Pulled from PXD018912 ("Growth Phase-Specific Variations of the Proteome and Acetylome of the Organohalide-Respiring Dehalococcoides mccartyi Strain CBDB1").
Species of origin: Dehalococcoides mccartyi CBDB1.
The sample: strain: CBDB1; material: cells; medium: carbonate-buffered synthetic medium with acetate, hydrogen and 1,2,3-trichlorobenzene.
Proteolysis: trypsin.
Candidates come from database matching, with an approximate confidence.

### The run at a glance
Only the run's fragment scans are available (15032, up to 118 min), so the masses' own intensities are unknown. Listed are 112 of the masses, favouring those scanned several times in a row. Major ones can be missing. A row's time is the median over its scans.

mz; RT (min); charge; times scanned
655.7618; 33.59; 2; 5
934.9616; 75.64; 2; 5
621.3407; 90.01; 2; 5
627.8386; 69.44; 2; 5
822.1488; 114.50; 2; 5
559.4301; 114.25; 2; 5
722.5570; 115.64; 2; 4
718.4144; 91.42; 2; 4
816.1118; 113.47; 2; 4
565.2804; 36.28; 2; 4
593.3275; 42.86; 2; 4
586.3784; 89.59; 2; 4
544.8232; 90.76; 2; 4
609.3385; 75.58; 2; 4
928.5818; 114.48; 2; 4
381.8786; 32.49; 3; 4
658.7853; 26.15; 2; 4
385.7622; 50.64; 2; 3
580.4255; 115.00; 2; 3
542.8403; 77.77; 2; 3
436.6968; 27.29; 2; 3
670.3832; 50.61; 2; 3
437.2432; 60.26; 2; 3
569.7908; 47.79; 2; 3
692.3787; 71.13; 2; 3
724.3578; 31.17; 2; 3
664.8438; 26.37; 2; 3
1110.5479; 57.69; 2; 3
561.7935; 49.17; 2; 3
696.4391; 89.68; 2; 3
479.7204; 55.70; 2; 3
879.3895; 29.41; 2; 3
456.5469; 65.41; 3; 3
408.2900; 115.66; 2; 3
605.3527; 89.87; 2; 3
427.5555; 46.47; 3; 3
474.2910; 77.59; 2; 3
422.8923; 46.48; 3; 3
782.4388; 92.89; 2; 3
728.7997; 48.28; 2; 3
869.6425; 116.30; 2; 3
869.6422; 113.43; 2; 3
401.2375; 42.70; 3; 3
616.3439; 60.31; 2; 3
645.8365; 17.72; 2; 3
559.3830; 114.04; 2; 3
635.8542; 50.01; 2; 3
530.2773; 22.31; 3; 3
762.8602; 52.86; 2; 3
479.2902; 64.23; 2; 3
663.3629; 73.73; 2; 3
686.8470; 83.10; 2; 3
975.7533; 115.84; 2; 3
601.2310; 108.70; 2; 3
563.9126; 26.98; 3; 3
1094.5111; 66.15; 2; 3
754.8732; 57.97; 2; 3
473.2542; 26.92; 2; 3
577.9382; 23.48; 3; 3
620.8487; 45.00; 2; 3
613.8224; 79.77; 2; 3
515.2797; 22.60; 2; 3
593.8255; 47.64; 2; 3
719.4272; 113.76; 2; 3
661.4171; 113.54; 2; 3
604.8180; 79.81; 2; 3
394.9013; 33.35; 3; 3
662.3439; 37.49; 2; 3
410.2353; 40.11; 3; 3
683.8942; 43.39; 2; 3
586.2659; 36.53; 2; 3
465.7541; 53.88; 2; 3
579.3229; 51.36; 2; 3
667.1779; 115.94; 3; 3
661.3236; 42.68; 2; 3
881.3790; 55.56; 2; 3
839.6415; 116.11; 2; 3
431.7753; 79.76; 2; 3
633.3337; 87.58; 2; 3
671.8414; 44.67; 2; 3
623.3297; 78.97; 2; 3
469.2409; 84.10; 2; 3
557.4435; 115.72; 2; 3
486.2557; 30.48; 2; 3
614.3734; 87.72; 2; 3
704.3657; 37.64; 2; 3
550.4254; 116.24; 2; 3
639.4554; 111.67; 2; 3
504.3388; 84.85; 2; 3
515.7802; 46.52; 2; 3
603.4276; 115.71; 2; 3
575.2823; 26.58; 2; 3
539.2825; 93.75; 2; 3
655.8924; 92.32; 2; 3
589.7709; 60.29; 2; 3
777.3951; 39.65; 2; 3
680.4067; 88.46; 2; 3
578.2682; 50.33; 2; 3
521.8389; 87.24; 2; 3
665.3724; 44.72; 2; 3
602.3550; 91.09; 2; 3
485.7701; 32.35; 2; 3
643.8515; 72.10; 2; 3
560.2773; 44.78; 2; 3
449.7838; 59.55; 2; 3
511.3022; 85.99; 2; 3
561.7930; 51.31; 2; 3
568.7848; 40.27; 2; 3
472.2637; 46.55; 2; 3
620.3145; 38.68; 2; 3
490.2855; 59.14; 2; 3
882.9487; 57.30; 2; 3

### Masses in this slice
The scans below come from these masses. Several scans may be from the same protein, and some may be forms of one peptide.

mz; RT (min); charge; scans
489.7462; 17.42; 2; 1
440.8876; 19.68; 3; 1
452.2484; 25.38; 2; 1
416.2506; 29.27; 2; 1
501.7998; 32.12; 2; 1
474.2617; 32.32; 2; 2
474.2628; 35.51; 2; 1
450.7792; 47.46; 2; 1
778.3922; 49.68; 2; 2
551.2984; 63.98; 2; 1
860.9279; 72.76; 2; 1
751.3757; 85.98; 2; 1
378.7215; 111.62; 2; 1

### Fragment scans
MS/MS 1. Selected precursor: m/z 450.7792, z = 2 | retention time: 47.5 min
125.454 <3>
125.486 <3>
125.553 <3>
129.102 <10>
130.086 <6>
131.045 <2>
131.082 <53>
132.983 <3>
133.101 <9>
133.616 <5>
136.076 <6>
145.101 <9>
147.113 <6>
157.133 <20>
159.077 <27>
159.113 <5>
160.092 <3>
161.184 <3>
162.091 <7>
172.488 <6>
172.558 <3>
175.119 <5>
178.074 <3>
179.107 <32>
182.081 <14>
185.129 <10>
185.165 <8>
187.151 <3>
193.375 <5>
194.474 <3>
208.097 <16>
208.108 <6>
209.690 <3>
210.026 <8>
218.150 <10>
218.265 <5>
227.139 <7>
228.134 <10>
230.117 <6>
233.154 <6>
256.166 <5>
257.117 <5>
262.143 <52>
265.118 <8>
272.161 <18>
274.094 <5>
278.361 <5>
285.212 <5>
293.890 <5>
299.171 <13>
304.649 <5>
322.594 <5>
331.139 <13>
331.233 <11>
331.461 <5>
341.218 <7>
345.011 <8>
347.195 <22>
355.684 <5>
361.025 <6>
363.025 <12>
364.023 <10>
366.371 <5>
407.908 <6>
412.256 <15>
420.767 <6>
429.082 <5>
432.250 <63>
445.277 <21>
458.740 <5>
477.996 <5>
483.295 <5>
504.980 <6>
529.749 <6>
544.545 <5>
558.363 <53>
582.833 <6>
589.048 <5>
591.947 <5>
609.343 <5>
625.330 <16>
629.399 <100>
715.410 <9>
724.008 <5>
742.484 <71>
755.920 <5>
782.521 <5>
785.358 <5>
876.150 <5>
Assigned peaks: 147.113 -> y1, 218.150 -> y2, 331.233 -> y3, 445.277 -> y4, 558.363 -> y5, 629.399 -> y6, 742.484 -> y7, 159.077 -> b2, 272.161 -> b3, 129.102 -> y1-H2O, 130.086 -> y1-NH3, 131.082 -> a2, 256.166 -> internal ALA, 299.171 -> internal AIN, 341.218 -> internal INL, 412.256 -> internal LAIN
ID: SALAINLAK [99%]

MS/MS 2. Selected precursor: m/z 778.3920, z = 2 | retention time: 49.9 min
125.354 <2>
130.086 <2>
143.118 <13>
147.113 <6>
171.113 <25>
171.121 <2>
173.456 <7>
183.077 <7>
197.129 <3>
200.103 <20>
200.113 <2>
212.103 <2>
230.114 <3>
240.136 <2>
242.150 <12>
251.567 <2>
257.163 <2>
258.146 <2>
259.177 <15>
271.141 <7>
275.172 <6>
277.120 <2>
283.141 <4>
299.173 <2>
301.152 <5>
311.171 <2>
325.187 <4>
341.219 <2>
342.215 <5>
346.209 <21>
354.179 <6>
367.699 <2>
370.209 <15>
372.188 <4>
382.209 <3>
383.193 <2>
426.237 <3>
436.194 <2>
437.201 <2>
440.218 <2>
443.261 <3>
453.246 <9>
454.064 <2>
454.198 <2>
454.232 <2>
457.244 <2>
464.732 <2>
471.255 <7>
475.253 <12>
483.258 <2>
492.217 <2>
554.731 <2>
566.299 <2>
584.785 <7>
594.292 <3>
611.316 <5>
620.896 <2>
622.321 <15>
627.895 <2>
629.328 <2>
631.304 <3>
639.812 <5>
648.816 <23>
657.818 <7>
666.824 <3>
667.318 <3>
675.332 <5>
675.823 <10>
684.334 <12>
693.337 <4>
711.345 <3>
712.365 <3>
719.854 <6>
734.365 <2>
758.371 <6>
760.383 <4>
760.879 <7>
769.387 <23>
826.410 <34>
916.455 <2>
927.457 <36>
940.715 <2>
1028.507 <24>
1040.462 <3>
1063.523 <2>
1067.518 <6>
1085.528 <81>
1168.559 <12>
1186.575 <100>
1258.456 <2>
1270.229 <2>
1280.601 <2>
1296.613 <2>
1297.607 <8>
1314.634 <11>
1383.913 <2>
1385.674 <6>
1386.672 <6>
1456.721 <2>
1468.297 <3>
Assigned peaks: 147.113 -> y1, 275.172 -> y2, 346.209 -> y3, 475.253 -> y4, 622.321 -> y5, 769.387 -> y6, 826.410 -> y7, 927.457 -> y8, 1028.507 -> y9, 1085.528 -> y10, 1186.575 -> y11, 1314.634 -> y12, 657.818 -> y12 2+, 1385.674 -> y13, 693.337 -> y13 2+, 1456.721 -> y14, 171.113 -> b2, 242.150 -> b3, 370.209 -> b4, 471.255 -> b5, 629.328 -> b7, 130.086 -> y1-NH3, 257.163 -> y2-H2O, 258.146 -> y2-NH3, 457.244 -> y4-H2O, 1067.518 -> y10-H2O, 1168.559 -> y11-H2O, 584.785 -> y11-H2O 2+, 1296.613 -> y12-H2O, 1297.607 -> y12-NH3, 648.816 -> y12-H2O 2+, 684.334 -> y13-H2O 2+, 719.854 -> y14-H2O 2+, 453.246 -> b5-H2O, 454.232 -> b5-NH3, 611.316 -> b7-H2O, 712.365 -> b8-H2O, 916.455 -> b10-H2O, 1063.523 -> b11-H2O, 143.118 -> a2, 342.215 -> a4, 443.261 -> a5, 200.103 -> internal AQ, 212.103 -> internal QT-H2O, 230.114 -> internal QT, 271.141 -> internal AAQ, 277.120 -> internal FE, 283.141 -> internal AQT-H2O, 301.152 -> internal AQT, 372.188 -> internal AAQT, 1386.672 -> y13 isotope
ID: VAAQTGTTGFFEAQK [99%]

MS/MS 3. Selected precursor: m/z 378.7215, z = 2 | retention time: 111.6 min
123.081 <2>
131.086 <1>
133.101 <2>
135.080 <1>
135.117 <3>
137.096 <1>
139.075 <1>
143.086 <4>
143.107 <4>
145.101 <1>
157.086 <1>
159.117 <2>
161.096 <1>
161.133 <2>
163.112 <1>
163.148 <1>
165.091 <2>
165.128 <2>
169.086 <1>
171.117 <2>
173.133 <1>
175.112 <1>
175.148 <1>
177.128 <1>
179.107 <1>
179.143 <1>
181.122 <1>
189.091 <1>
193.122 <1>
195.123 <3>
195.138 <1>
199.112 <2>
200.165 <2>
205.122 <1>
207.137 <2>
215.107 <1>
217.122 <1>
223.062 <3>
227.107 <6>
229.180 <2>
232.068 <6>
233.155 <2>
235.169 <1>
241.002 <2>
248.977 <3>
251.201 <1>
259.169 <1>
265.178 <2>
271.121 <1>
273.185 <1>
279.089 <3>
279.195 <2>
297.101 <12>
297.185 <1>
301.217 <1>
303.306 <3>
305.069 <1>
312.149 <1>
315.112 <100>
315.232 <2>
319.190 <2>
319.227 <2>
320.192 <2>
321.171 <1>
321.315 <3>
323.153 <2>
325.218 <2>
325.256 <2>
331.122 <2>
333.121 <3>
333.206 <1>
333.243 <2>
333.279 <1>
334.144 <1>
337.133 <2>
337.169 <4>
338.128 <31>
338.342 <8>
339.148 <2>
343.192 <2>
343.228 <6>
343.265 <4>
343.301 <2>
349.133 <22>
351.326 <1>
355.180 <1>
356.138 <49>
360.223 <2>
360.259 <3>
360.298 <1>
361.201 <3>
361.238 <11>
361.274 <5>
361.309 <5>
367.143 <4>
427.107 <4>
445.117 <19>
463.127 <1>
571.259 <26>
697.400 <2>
Assigned peaks: nothing assigned
ID: unassigned

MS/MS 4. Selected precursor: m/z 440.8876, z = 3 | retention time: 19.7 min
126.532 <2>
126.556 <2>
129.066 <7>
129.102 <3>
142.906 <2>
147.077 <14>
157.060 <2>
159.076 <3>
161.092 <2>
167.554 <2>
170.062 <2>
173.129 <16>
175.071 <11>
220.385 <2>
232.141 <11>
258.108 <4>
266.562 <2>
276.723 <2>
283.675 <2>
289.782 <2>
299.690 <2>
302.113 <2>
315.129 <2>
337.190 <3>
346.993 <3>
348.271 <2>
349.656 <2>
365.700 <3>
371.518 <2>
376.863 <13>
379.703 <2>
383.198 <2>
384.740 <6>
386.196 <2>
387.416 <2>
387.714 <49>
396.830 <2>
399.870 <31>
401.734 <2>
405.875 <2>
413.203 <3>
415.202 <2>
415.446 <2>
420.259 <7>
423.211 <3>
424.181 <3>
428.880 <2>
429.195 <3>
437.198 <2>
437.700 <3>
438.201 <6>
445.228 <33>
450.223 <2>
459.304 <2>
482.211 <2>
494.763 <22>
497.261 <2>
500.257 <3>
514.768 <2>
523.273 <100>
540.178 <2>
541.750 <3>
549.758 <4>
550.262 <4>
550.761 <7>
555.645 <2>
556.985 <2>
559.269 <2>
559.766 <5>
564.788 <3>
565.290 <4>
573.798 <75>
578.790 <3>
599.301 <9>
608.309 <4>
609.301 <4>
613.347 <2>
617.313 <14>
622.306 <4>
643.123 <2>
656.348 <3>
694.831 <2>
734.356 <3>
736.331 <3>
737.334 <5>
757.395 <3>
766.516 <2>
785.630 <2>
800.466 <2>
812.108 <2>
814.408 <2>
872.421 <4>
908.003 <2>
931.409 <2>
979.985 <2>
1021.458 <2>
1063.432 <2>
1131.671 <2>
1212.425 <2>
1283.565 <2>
Assigned peaks: 232.141 -> y2, 337.190 -> y6 2+, 387.714 -> y7 2+, 445.228 -> y8 2+, 494.763 -> y9 2+, 523.273 -> y10 2+, 573.798 -> y11 2+, 617.313 -> y12 2+, 175.071 -> b2, 500.257 -> y4-NH3, 656.348 -> y6-NH3, 757.395 -> y7-NH3, 872.421 -> y8-NH3, 564.788 -> y11-H2O 2+, 565.290 -> y11-NH3 2+, 608.309 -> y12-H2O 2+, 157.060 -> b2-H2O, 258.108 -> b3-H2O, 315.129 -> b4-H2O, 147.077 -> a2, 159.076 -> internal TG
ID: SSTGVDTGVREGR [99%]

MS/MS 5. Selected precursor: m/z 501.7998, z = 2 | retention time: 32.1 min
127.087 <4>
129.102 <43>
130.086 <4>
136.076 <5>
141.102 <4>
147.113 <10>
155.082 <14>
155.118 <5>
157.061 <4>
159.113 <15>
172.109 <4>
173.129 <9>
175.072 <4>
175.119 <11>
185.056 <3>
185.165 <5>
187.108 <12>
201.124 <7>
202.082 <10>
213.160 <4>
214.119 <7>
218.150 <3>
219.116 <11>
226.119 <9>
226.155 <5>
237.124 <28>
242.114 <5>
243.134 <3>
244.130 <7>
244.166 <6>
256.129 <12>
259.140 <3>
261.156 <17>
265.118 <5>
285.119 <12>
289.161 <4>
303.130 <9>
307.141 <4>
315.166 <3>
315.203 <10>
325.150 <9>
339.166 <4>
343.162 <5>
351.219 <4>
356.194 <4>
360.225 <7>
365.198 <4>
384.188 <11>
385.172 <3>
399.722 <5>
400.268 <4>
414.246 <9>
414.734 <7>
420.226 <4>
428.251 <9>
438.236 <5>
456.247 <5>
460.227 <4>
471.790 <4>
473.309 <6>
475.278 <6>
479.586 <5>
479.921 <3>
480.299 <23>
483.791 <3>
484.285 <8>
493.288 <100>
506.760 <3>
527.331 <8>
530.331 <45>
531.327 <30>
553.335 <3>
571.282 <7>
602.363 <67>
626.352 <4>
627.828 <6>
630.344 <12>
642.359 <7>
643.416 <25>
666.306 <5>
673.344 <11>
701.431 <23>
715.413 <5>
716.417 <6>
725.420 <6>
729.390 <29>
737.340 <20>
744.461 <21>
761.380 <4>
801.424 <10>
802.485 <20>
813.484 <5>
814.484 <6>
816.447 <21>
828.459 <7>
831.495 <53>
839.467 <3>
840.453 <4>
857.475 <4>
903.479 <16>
Assigned peaks: 147.113 -> y1, 261.156 -> y2, 360.225 -> y3, 473.309 -> y4, 530.331 -> y5, 643.416 -> y6, 744.461 -> y7, 831.495 -> y8, 172.109 -> b1, 259.140 -> b2, 129.102 -> y1-H2O, 130.086 -> y1-NH3, 244.130 -> y2-NH3, 813.484 -> y8-H2O, 242.114 -> b2-NH3, 343.162 -> b3-NH3, 456.247 -> b4-NH3, 626.352 -> b6-NH3, 725.420 -> b7-NH3, 839.467 -> b8-NH3, 493.288 -> precursor-NH3 2+
ID: (carb)-KSTIGLVNK [90%]

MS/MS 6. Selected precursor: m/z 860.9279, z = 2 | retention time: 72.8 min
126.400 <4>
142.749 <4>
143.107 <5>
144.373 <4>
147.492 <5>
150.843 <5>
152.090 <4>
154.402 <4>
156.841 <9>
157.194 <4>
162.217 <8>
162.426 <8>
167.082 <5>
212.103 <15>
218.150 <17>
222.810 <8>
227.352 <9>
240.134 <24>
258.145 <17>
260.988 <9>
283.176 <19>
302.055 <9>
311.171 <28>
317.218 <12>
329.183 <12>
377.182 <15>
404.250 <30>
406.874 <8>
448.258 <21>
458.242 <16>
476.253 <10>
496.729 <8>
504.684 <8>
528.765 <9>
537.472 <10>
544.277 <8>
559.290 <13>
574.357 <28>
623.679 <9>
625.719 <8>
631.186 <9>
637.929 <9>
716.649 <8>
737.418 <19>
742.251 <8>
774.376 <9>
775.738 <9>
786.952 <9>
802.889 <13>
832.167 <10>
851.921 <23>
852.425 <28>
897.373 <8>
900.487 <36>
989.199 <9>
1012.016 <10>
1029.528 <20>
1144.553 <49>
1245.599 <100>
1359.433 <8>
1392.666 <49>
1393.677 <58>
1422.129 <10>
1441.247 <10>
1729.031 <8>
Assigned peaks: 218.150 -> y2, 317.218 -> y3, 404.250 -> y4, 574.357 -> y6, 737.418 -> y7, 900.487 -> y8, 1029.528 -> y9, 1144.553 -> y10, 1245.599 -> y11, 1392.666 -> y12, 258.145 -> b3, 329.183 -> b4, 476.253 -> b5, 774.376 -> y14-NH3 2+, 802.889 -> y15-NH3 2+, 240.134 -> b3-H2O, 311.171 -> b4-H2O, 458.242 -> b5-H2O, 559.290 -> b6-H2O, 448.258 -> a5, 851.921 -> precursor-H2O 2+, 377.182 -> internal GTAF, 852.425 -> precursor-H2O 2+ isotope, 1393.677 -> y12 isotope
ID: VGTAFTDEYYGISVAK [99%]

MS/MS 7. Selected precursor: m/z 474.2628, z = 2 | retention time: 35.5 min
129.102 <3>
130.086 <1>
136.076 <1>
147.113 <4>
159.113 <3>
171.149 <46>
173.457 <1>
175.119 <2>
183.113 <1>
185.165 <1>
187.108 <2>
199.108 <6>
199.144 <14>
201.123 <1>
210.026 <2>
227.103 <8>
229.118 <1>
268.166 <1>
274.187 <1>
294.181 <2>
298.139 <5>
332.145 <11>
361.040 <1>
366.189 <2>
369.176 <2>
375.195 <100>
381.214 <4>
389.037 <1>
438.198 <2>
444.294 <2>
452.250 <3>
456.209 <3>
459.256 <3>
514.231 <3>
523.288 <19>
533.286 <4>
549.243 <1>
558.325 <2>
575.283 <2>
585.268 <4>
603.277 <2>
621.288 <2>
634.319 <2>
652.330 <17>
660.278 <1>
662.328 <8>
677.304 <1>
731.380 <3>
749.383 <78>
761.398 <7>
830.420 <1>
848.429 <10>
Assigned peaks: 147.113 -> y1, 294.181 -> y2, 381.214 -> y3, 452.250 -> y4, 523.288 -> y5, 652.330 -> y6, 749.383 -> y7, 375.195 -> y7 2+, 199.144 -> b2, 129.102 -> y1-H2O, 130.086 -> y1-NH3, 634.319 -> y6-H2O, 731.380 -> y7-H2O, 366.189 -> y7-H2O 2+, 171.149 -> a2, 199.108 -> internal PE-CO, 227.103 -> internal PE, 298.139 -> internal PEA, 369.176 -> internal PEAA, 456.209 -> internal PEAAS, 603.277 -> internal PEAASF
ID: VVPEAASFK [99%]

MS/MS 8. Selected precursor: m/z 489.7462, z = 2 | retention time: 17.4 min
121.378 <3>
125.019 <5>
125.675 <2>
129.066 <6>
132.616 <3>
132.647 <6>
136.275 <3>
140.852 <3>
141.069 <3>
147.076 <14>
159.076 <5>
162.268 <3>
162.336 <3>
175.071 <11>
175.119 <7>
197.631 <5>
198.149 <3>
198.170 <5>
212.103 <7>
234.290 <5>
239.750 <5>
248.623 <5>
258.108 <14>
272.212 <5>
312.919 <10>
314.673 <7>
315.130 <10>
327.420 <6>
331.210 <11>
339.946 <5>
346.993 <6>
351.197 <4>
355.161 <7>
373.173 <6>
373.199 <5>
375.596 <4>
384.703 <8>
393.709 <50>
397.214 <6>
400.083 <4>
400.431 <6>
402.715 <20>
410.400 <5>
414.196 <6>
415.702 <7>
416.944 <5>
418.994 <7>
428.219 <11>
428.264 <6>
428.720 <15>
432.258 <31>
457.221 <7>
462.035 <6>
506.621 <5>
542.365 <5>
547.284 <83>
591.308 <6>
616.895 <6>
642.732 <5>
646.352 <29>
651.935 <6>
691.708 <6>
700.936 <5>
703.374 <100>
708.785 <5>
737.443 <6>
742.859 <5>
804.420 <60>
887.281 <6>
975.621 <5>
Assigned peaks: 175.119 -> y1, 331.210 -> y3, 432.258 -> y4, 547.284 -> y5, 646.352 -> y6, 703.374 -> y7, 804.420 -> y8, 402.715 -> y8 2+, 175.071 -> b2, 314.673 -> y6-H2O 2+, 393.709 -> y8-H2O 2+, 258.108 -> b3-H2O, 315.130 -> b4-H2O, 414.196 -> b5-H2O, 147.076 -> a2, 159.076 -> internal TG, 373.173 -> internal TGVD
ID: SSTGVDTGVR [99%]

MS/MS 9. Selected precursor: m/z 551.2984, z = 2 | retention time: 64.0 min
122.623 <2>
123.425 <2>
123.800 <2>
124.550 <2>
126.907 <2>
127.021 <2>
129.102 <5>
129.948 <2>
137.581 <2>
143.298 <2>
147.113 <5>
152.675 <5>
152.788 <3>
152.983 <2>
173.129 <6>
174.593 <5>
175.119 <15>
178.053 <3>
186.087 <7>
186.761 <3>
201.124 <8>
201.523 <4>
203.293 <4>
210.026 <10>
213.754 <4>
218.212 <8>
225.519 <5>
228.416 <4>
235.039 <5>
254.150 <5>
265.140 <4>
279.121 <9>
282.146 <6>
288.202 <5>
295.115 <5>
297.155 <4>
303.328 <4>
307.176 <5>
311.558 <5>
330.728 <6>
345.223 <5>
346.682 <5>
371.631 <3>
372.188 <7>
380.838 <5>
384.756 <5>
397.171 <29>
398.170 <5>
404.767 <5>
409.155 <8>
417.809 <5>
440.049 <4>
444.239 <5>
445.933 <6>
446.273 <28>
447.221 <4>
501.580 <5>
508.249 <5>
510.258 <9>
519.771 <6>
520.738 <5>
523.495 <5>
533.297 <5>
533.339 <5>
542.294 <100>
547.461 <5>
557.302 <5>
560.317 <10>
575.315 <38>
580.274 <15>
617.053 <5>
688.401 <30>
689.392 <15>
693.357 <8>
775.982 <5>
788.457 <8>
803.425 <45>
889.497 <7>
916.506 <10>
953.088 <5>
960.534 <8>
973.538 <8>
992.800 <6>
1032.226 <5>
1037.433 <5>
Assigned peaks: 175.119 -> y1, 288.202 -> y2, 446.273 -> y4, 575.315 -> y5, 688.401 -> y6, 803.425 -> y7, 916.506 -> y8, 973.538 -> y9, 186.087 -> b2, 557.302 -> y5-H2O, 282.146 -> b3-NH3, 397.171 -> b4-NH3, 510.258 -> b5-NH3, 542.294 -> precursor-H2O 2+
ID: QGIDLESALR [99%]

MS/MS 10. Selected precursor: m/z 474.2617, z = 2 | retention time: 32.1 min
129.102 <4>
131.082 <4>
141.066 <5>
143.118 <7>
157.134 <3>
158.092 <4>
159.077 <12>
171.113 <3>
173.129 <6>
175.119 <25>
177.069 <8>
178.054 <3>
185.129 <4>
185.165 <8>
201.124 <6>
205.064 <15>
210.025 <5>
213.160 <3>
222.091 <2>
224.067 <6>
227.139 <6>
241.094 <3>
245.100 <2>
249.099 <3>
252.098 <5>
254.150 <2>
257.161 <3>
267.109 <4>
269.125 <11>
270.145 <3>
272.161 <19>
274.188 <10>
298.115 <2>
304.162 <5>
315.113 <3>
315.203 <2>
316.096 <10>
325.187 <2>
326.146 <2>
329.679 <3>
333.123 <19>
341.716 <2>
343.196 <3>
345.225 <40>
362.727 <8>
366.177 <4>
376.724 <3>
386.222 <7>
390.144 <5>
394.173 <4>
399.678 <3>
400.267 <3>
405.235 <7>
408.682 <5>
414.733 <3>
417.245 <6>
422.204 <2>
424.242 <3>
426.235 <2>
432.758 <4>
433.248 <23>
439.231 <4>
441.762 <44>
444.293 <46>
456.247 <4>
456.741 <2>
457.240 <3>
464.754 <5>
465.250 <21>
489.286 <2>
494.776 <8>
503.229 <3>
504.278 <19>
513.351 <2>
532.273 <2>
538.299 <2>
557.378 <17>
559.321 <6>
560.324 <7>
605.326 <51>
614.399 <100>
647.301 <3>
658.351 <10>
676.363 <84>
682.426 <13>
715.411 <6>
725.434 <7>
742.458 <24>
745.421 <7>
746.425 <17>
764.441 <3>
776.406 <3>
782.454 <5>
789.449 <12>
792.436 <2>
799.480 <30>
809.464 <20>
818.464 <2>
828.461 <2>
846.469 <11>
Assigned peaks: 175.119 -> y1, 304.162 -> y2, 417.245 -> y3, 504.278 -> y4, 605.326 -> y5, 676.363 -> y6, 789.449 -> y7, 846.469 -> y8, 159.077 -> b2, 272.161 -> b3, 343.196 -> b4, 158.092 -> y1-NH3, 658.351 -> y6-H2O, 329.679 -> y6-H2O 2+, 386.222 -> y7-H2O 2+, 828.461 -> y8-H2O, 414.733 -> y8-H2O 2+, 141.066 -> b2-H2O, 254.150 -> b3-H2O, 325.187 -> b4-H2O, 426.235 -> b5-H2O, 131.082 -> a2, 315.203 -> a4
ID: TGLATSIER [99%]
Likely co-fragmented peptide: M(ox)GQGLVAVR [z=2] - 205.064 -> b2, 274.188 -> y2, 333.123 -> b3, 345.225 -> y3, 390.144 -> b4, 444.293 -> y4, 503.229 -> b5, 557.378 -> y5, 614.399 -> y6, 742.458 -> y7, 799.480 -> y8

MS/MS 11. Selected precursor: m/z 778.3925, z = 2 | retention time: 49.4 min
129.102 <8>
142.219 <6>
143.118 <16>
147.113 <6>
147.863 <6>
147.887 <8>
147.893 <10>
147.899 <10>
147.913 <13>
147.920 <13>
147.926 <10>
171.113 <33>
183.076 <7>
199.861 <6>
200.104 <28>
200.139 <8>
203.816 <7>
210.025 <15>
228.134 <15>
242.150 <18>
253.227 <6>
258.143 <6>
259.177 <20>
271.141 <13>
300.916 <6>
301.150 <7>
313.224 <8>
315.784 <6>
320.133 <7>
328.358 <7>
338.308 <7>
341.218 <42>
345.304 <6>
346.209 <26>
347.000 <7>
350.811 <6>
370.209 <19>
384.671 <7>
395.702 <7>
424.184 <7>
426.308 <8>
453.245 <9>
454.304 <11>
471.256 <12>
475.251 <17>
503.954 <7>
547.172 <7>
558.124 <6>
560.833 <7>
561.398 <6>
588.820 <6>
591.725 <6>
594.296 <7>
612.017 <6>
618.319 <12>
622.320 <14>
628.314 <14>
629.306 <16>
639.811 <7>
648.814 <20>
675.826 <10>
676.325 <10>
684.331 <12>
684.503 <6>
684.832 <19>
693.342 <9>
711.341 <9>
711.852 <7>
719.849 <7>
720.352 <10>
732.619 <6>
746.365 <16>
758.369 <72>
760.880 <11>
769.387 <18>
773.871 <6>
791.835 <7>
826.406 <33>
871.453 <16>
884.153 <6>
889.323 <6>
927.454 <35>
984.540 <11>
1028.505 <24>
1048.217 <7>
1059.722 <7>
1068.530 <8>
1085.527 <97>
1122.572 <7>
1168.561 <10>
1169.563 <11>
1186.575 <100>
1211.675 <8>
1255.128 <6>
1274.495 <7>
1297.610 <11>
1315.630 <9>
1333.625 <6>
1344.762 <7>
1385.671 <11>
The same precursor as scan 2. Recurring here: that scan's y6, y7, y8, y9, y10, y11, y13 and y13 2+.
Assigned peaks: 147.113 -> y1, 346.209 -> y3, 475.251 -> y4, 622.320 -> y5, 769.387 -> y6, 826.406 -> y7, 927.454 -> y8, 1028.505 -> y9, 1085.527 -> y10, 1186.575 -> y11, 1385.671 -> y13, 693.342 -> y13 2+, 171.113 -> b2, 242.150 -> b3, 370.209 -> b4, 471.256 -> b5, 129.102 -> y1-H2O, 258.143 -> y2-NH3, 1168.561 -> y11-H2O, 1297.610 -> y12-NH3, 648.814 -> y12-H2O 2+, 684.331 -> y13-H2O 2+, 684.832 -> y13-NH3 2+, 719.849 -> y14-H2O 2+, 453.245 -> b5-H2O, 143.118 -> a2, 200.104 -> internal AQ, 271.141 -> internal AAQ, 301.150 -> internal AQT, 424.184 -> internal FFE, 720.352 -> y14-H2O 2+ isotope, 1169.563 -> y11-H2O isotope
ID: VAAQTGTTGFFEAQK [99%]

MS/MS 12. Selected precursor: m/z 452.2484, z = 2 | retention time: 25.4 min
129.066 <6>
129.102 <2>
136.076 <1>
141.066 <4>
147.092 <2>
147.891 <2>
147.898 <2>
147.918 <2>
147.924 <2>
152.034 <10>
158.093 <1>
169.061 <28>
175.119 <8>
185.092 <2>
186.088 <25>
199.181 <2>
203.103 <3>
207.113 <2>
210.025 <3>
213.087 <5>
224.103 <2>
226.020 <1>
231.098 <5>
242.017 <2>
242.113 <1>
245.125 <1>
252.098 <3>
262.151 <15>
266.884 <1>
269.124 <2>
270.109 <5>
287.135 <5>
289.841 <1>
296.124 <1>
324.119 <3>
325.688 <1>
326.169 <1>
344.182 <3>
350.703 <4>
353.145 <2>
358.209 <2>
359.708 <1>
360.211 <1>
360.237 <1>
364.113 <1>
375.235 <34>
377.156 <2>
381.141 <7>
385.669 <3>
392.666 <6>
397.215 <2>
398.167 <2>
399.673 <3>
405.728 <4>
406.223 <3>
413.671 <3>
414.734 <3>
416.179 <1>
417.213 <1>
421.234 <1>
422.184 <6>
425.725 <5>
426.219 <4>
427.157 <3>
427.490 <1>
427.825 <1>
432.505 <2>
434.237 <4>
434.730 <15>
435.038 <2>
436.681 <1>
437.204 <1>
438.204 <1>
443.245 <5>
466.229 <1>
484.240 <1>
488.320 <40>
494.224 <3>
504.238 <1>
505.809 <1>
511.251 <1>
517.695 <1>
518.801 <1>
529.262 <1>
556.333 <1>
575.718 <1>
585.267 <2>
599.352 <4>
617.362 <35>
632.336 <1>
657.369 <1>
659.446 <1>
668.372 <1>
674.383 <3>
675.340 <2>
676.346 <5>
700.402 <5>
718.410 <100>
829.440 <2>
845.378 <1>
Assigned peaks: 175.119 -> y1, 262.151 -> y2, 375.235 -> y3, 488.320 -> y4, 617.362 -> y5, 718.410 -> y6, 359.708 -> y6 2+, 186.088 -> b2, 287.135 -> b3, 416.179 -> b4, 529.262 -> b5, 245.125 -> y2-NH3, 358.209 -> y3-NH3, 599.352 -> y5-H2O, 700.402 -> y6-H2O, 350.703 -> y6-H2O 2+, 829.440 -> y7-NH3, 414.734 -> y7-H2O 2+, 169.061 -> b2-NH3, 269.124 -> b3-H2O, 270.109 -> b3-NH3, 398.167 -> b4-H2O, 511.251 -> b5-H2O, 158.093 -> a2, 443.245 -> precursor-H2O 2+, 203.103 -> internal TE-CO, 213.087 -> internal TE-H2O, 231.098 -> internal TE, 326.169 -> internal TEI-H2O, 344.182 -> internal TEI
ID: GQTEILSR [99%]

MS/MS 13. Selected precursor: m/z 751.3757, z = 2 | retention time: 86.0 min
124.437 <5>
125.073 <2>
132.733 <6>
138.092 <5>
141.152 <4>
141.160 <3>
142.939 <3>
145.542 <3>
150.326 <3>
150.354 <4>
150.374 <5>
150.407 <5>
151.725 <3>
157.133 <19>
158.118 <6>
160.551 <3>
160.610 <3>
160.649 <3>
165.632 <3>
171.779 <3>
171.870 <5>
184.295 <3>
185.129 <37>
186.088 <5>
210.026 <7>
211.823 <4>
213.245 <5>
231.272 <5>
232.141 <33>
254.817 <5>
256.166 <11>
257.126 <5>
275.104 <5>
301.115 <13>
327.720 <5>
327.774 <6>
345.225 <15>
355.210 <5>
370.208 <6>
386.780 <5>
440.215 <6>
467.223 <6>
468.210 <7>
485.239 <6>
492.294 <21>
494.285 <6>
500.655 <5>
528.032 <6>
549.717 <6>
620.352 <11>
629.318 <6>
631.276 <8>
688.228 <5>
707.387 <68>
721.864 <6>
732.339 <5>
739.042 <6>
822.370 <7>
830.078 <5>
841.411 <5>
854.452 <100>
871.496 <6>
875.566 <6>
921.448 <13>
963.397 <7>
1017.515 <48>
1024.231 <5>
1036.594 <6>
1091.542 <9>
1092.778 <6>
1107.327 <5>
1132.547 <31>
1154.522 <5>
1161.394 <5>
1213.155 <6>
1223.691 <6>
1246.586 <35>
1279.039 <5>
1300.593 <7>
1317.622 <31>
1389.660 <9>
Assigned peaks: 232.141 -> y2, 345.225 -> y3, 492.294 -> y4, 620.352 -> y5, 707.387 -> y6, 854.452 -> y7, 1017.515 -> y8, 1132.547 -> y9, 1246.586 -> y10, 1317.622 -> y11, 185.129 -> b2, 256.166 -> b3, 370.208 -> b4, 485.239 -> b5, 1300.593 -> y11-NH3, 467.223 -> b5-H2O, 468.210 -> b5-NH3, 631.276 -> b6-NH3, 157.133 -> a2, 186.088 -> internal AN, 257.126 -> internal AAN, 301.115 -> internal AND
ID: LAANDYFSQFIGR [99%]

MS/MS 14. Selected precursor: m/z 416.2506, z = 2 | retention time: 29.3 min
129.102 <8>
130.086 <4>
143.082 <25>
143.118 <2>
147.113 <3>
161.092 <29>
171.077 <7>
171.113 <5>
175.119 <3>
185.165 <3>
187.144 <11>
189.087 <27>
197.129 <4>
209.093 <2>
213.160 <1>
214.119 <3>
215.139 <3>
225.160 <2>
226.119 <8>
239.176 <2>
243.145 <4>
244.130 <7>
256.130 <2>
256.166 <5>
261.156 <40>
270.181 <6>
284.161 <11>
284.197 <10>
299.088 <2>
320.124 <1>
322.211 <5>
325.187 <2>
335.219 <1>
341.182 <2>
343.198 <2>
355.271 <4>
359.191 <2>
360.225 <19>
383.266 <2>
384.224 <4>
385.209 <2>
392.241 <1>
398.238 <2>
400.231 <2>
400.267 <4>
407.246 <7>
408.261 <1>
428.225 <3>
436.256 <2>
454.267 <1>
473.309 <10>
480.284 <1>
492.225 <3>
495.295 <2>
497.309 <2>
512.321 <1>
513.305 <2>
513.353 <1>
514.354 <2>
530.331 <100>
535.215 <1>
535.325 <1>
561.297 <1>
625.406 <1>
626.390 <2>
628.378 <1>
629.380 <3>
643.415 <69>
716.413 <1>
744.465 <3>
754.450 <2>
Relative to scan 5, this peptide measures about 171.10 Da lighter. The peaks in common include scan 5's y1, y2, y3, y4, y5, y6 and y7.
Assigned peaks: 147.113 -> y1, 261.156 -> y2, 360.225 -> y3, 473.309 -> y4, 530.331 -> y5, 643.415 -> y6, 322.211 -> y6 2+, 744.465 -> y7, 189.087 -> b2, 359.191 -> b4, 129.102 -> y1-H2O, 130.086 -> y1-NH3, 243.145 -> y2-H2O, 244.130 -> y2-NH3, 343.198 -> y3-NH3, 513.305 -> y5-NH3, 626.390 -> y6-NH3, 171.077 -> b2-H2O, 284.161 -> b3-H2O, 341.182 -> b4-H2O, 454.267 -> b5-H2O, 161.092 -> a2, 407.246 -> precursor-H2O 2+, 143.118 -> internal IG-CO, 171.113 -> internal IG, 185.165 -> internal LV-CO, 187.144 -> internal TI-CO, 197.129 -> internal TI-H2O, 213.160 -> internal LV, 214.119 -> internal VN, 215.139 -> internal TI, 270.181 -> internal GLV, 284.197 -> internal IGL, 383.266 -> internal IGLV, 384.224 -> internal GLVN
ID: STIGLVNK [99%]

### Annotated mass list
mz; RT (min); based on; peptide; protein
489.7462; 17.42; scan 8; SSTGVDTGVR; Membrane bound regulatory protein,CprC (A0A916KNF1)
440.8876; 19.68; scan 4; SSTGVDTGVREGR; Membrane bound regulatory protein,CprC (A0A916KNF1)
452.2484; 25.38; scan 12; GQTEILSR; cbdbA371
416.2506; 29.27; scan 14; STIGLVNK; Membrane bound regulatory protein,CprC (A0A916KNF1)
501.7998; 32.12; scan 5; (carb)-KSTIGLVNK; Membrane bound regulatory protein,CprC (A0A916KNF1)
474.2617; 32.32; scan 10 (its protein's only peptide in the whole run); TGLATSIER; Metallophosphoesterase (A0A916KNK8) (rests on one peptide)
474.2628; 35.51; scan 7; VVPEAASFK; Membrane bound regulatory protein,CprC (A0A916KNF1)
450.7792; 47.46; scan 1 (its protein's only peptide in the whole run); SALAINLAK; miaA (rests on one peptide)
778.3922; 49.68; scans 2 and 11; VAAQTGTTGFFEAQK; cbdbA371
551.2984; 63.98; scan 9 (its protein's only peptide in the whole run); QGIDLESALR; MazG family protein (A0A916KNH0) (rests on one peptide)
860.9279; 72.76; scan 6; VGTAFTDEYYGISVAK; cbdbA371
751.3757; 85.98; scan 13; LAANDYFSQFIGR; Membrane bound regulatory protein,CprC (A0A916KNF1)
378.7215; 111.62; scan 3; unlabelled; -

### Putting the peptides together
- Scans 2, 6, 11 and 12: 3 peptides of Amino acid ABC transporter, periplasmic aminoacid-binding protein (cbdbA371, A0A916KLX4). These scans cover residues 147-161 and 209-232 of its 257 residues.
- Scans 4, 5, 7, 8, 13 and 14: 6 peptides of Membrane bound regulatory protein,CprC (cbdbA1688, A0A916KNF1). These scans cover residues 44-52, 120-132, 153-165 and 385-393 of its 397 residues.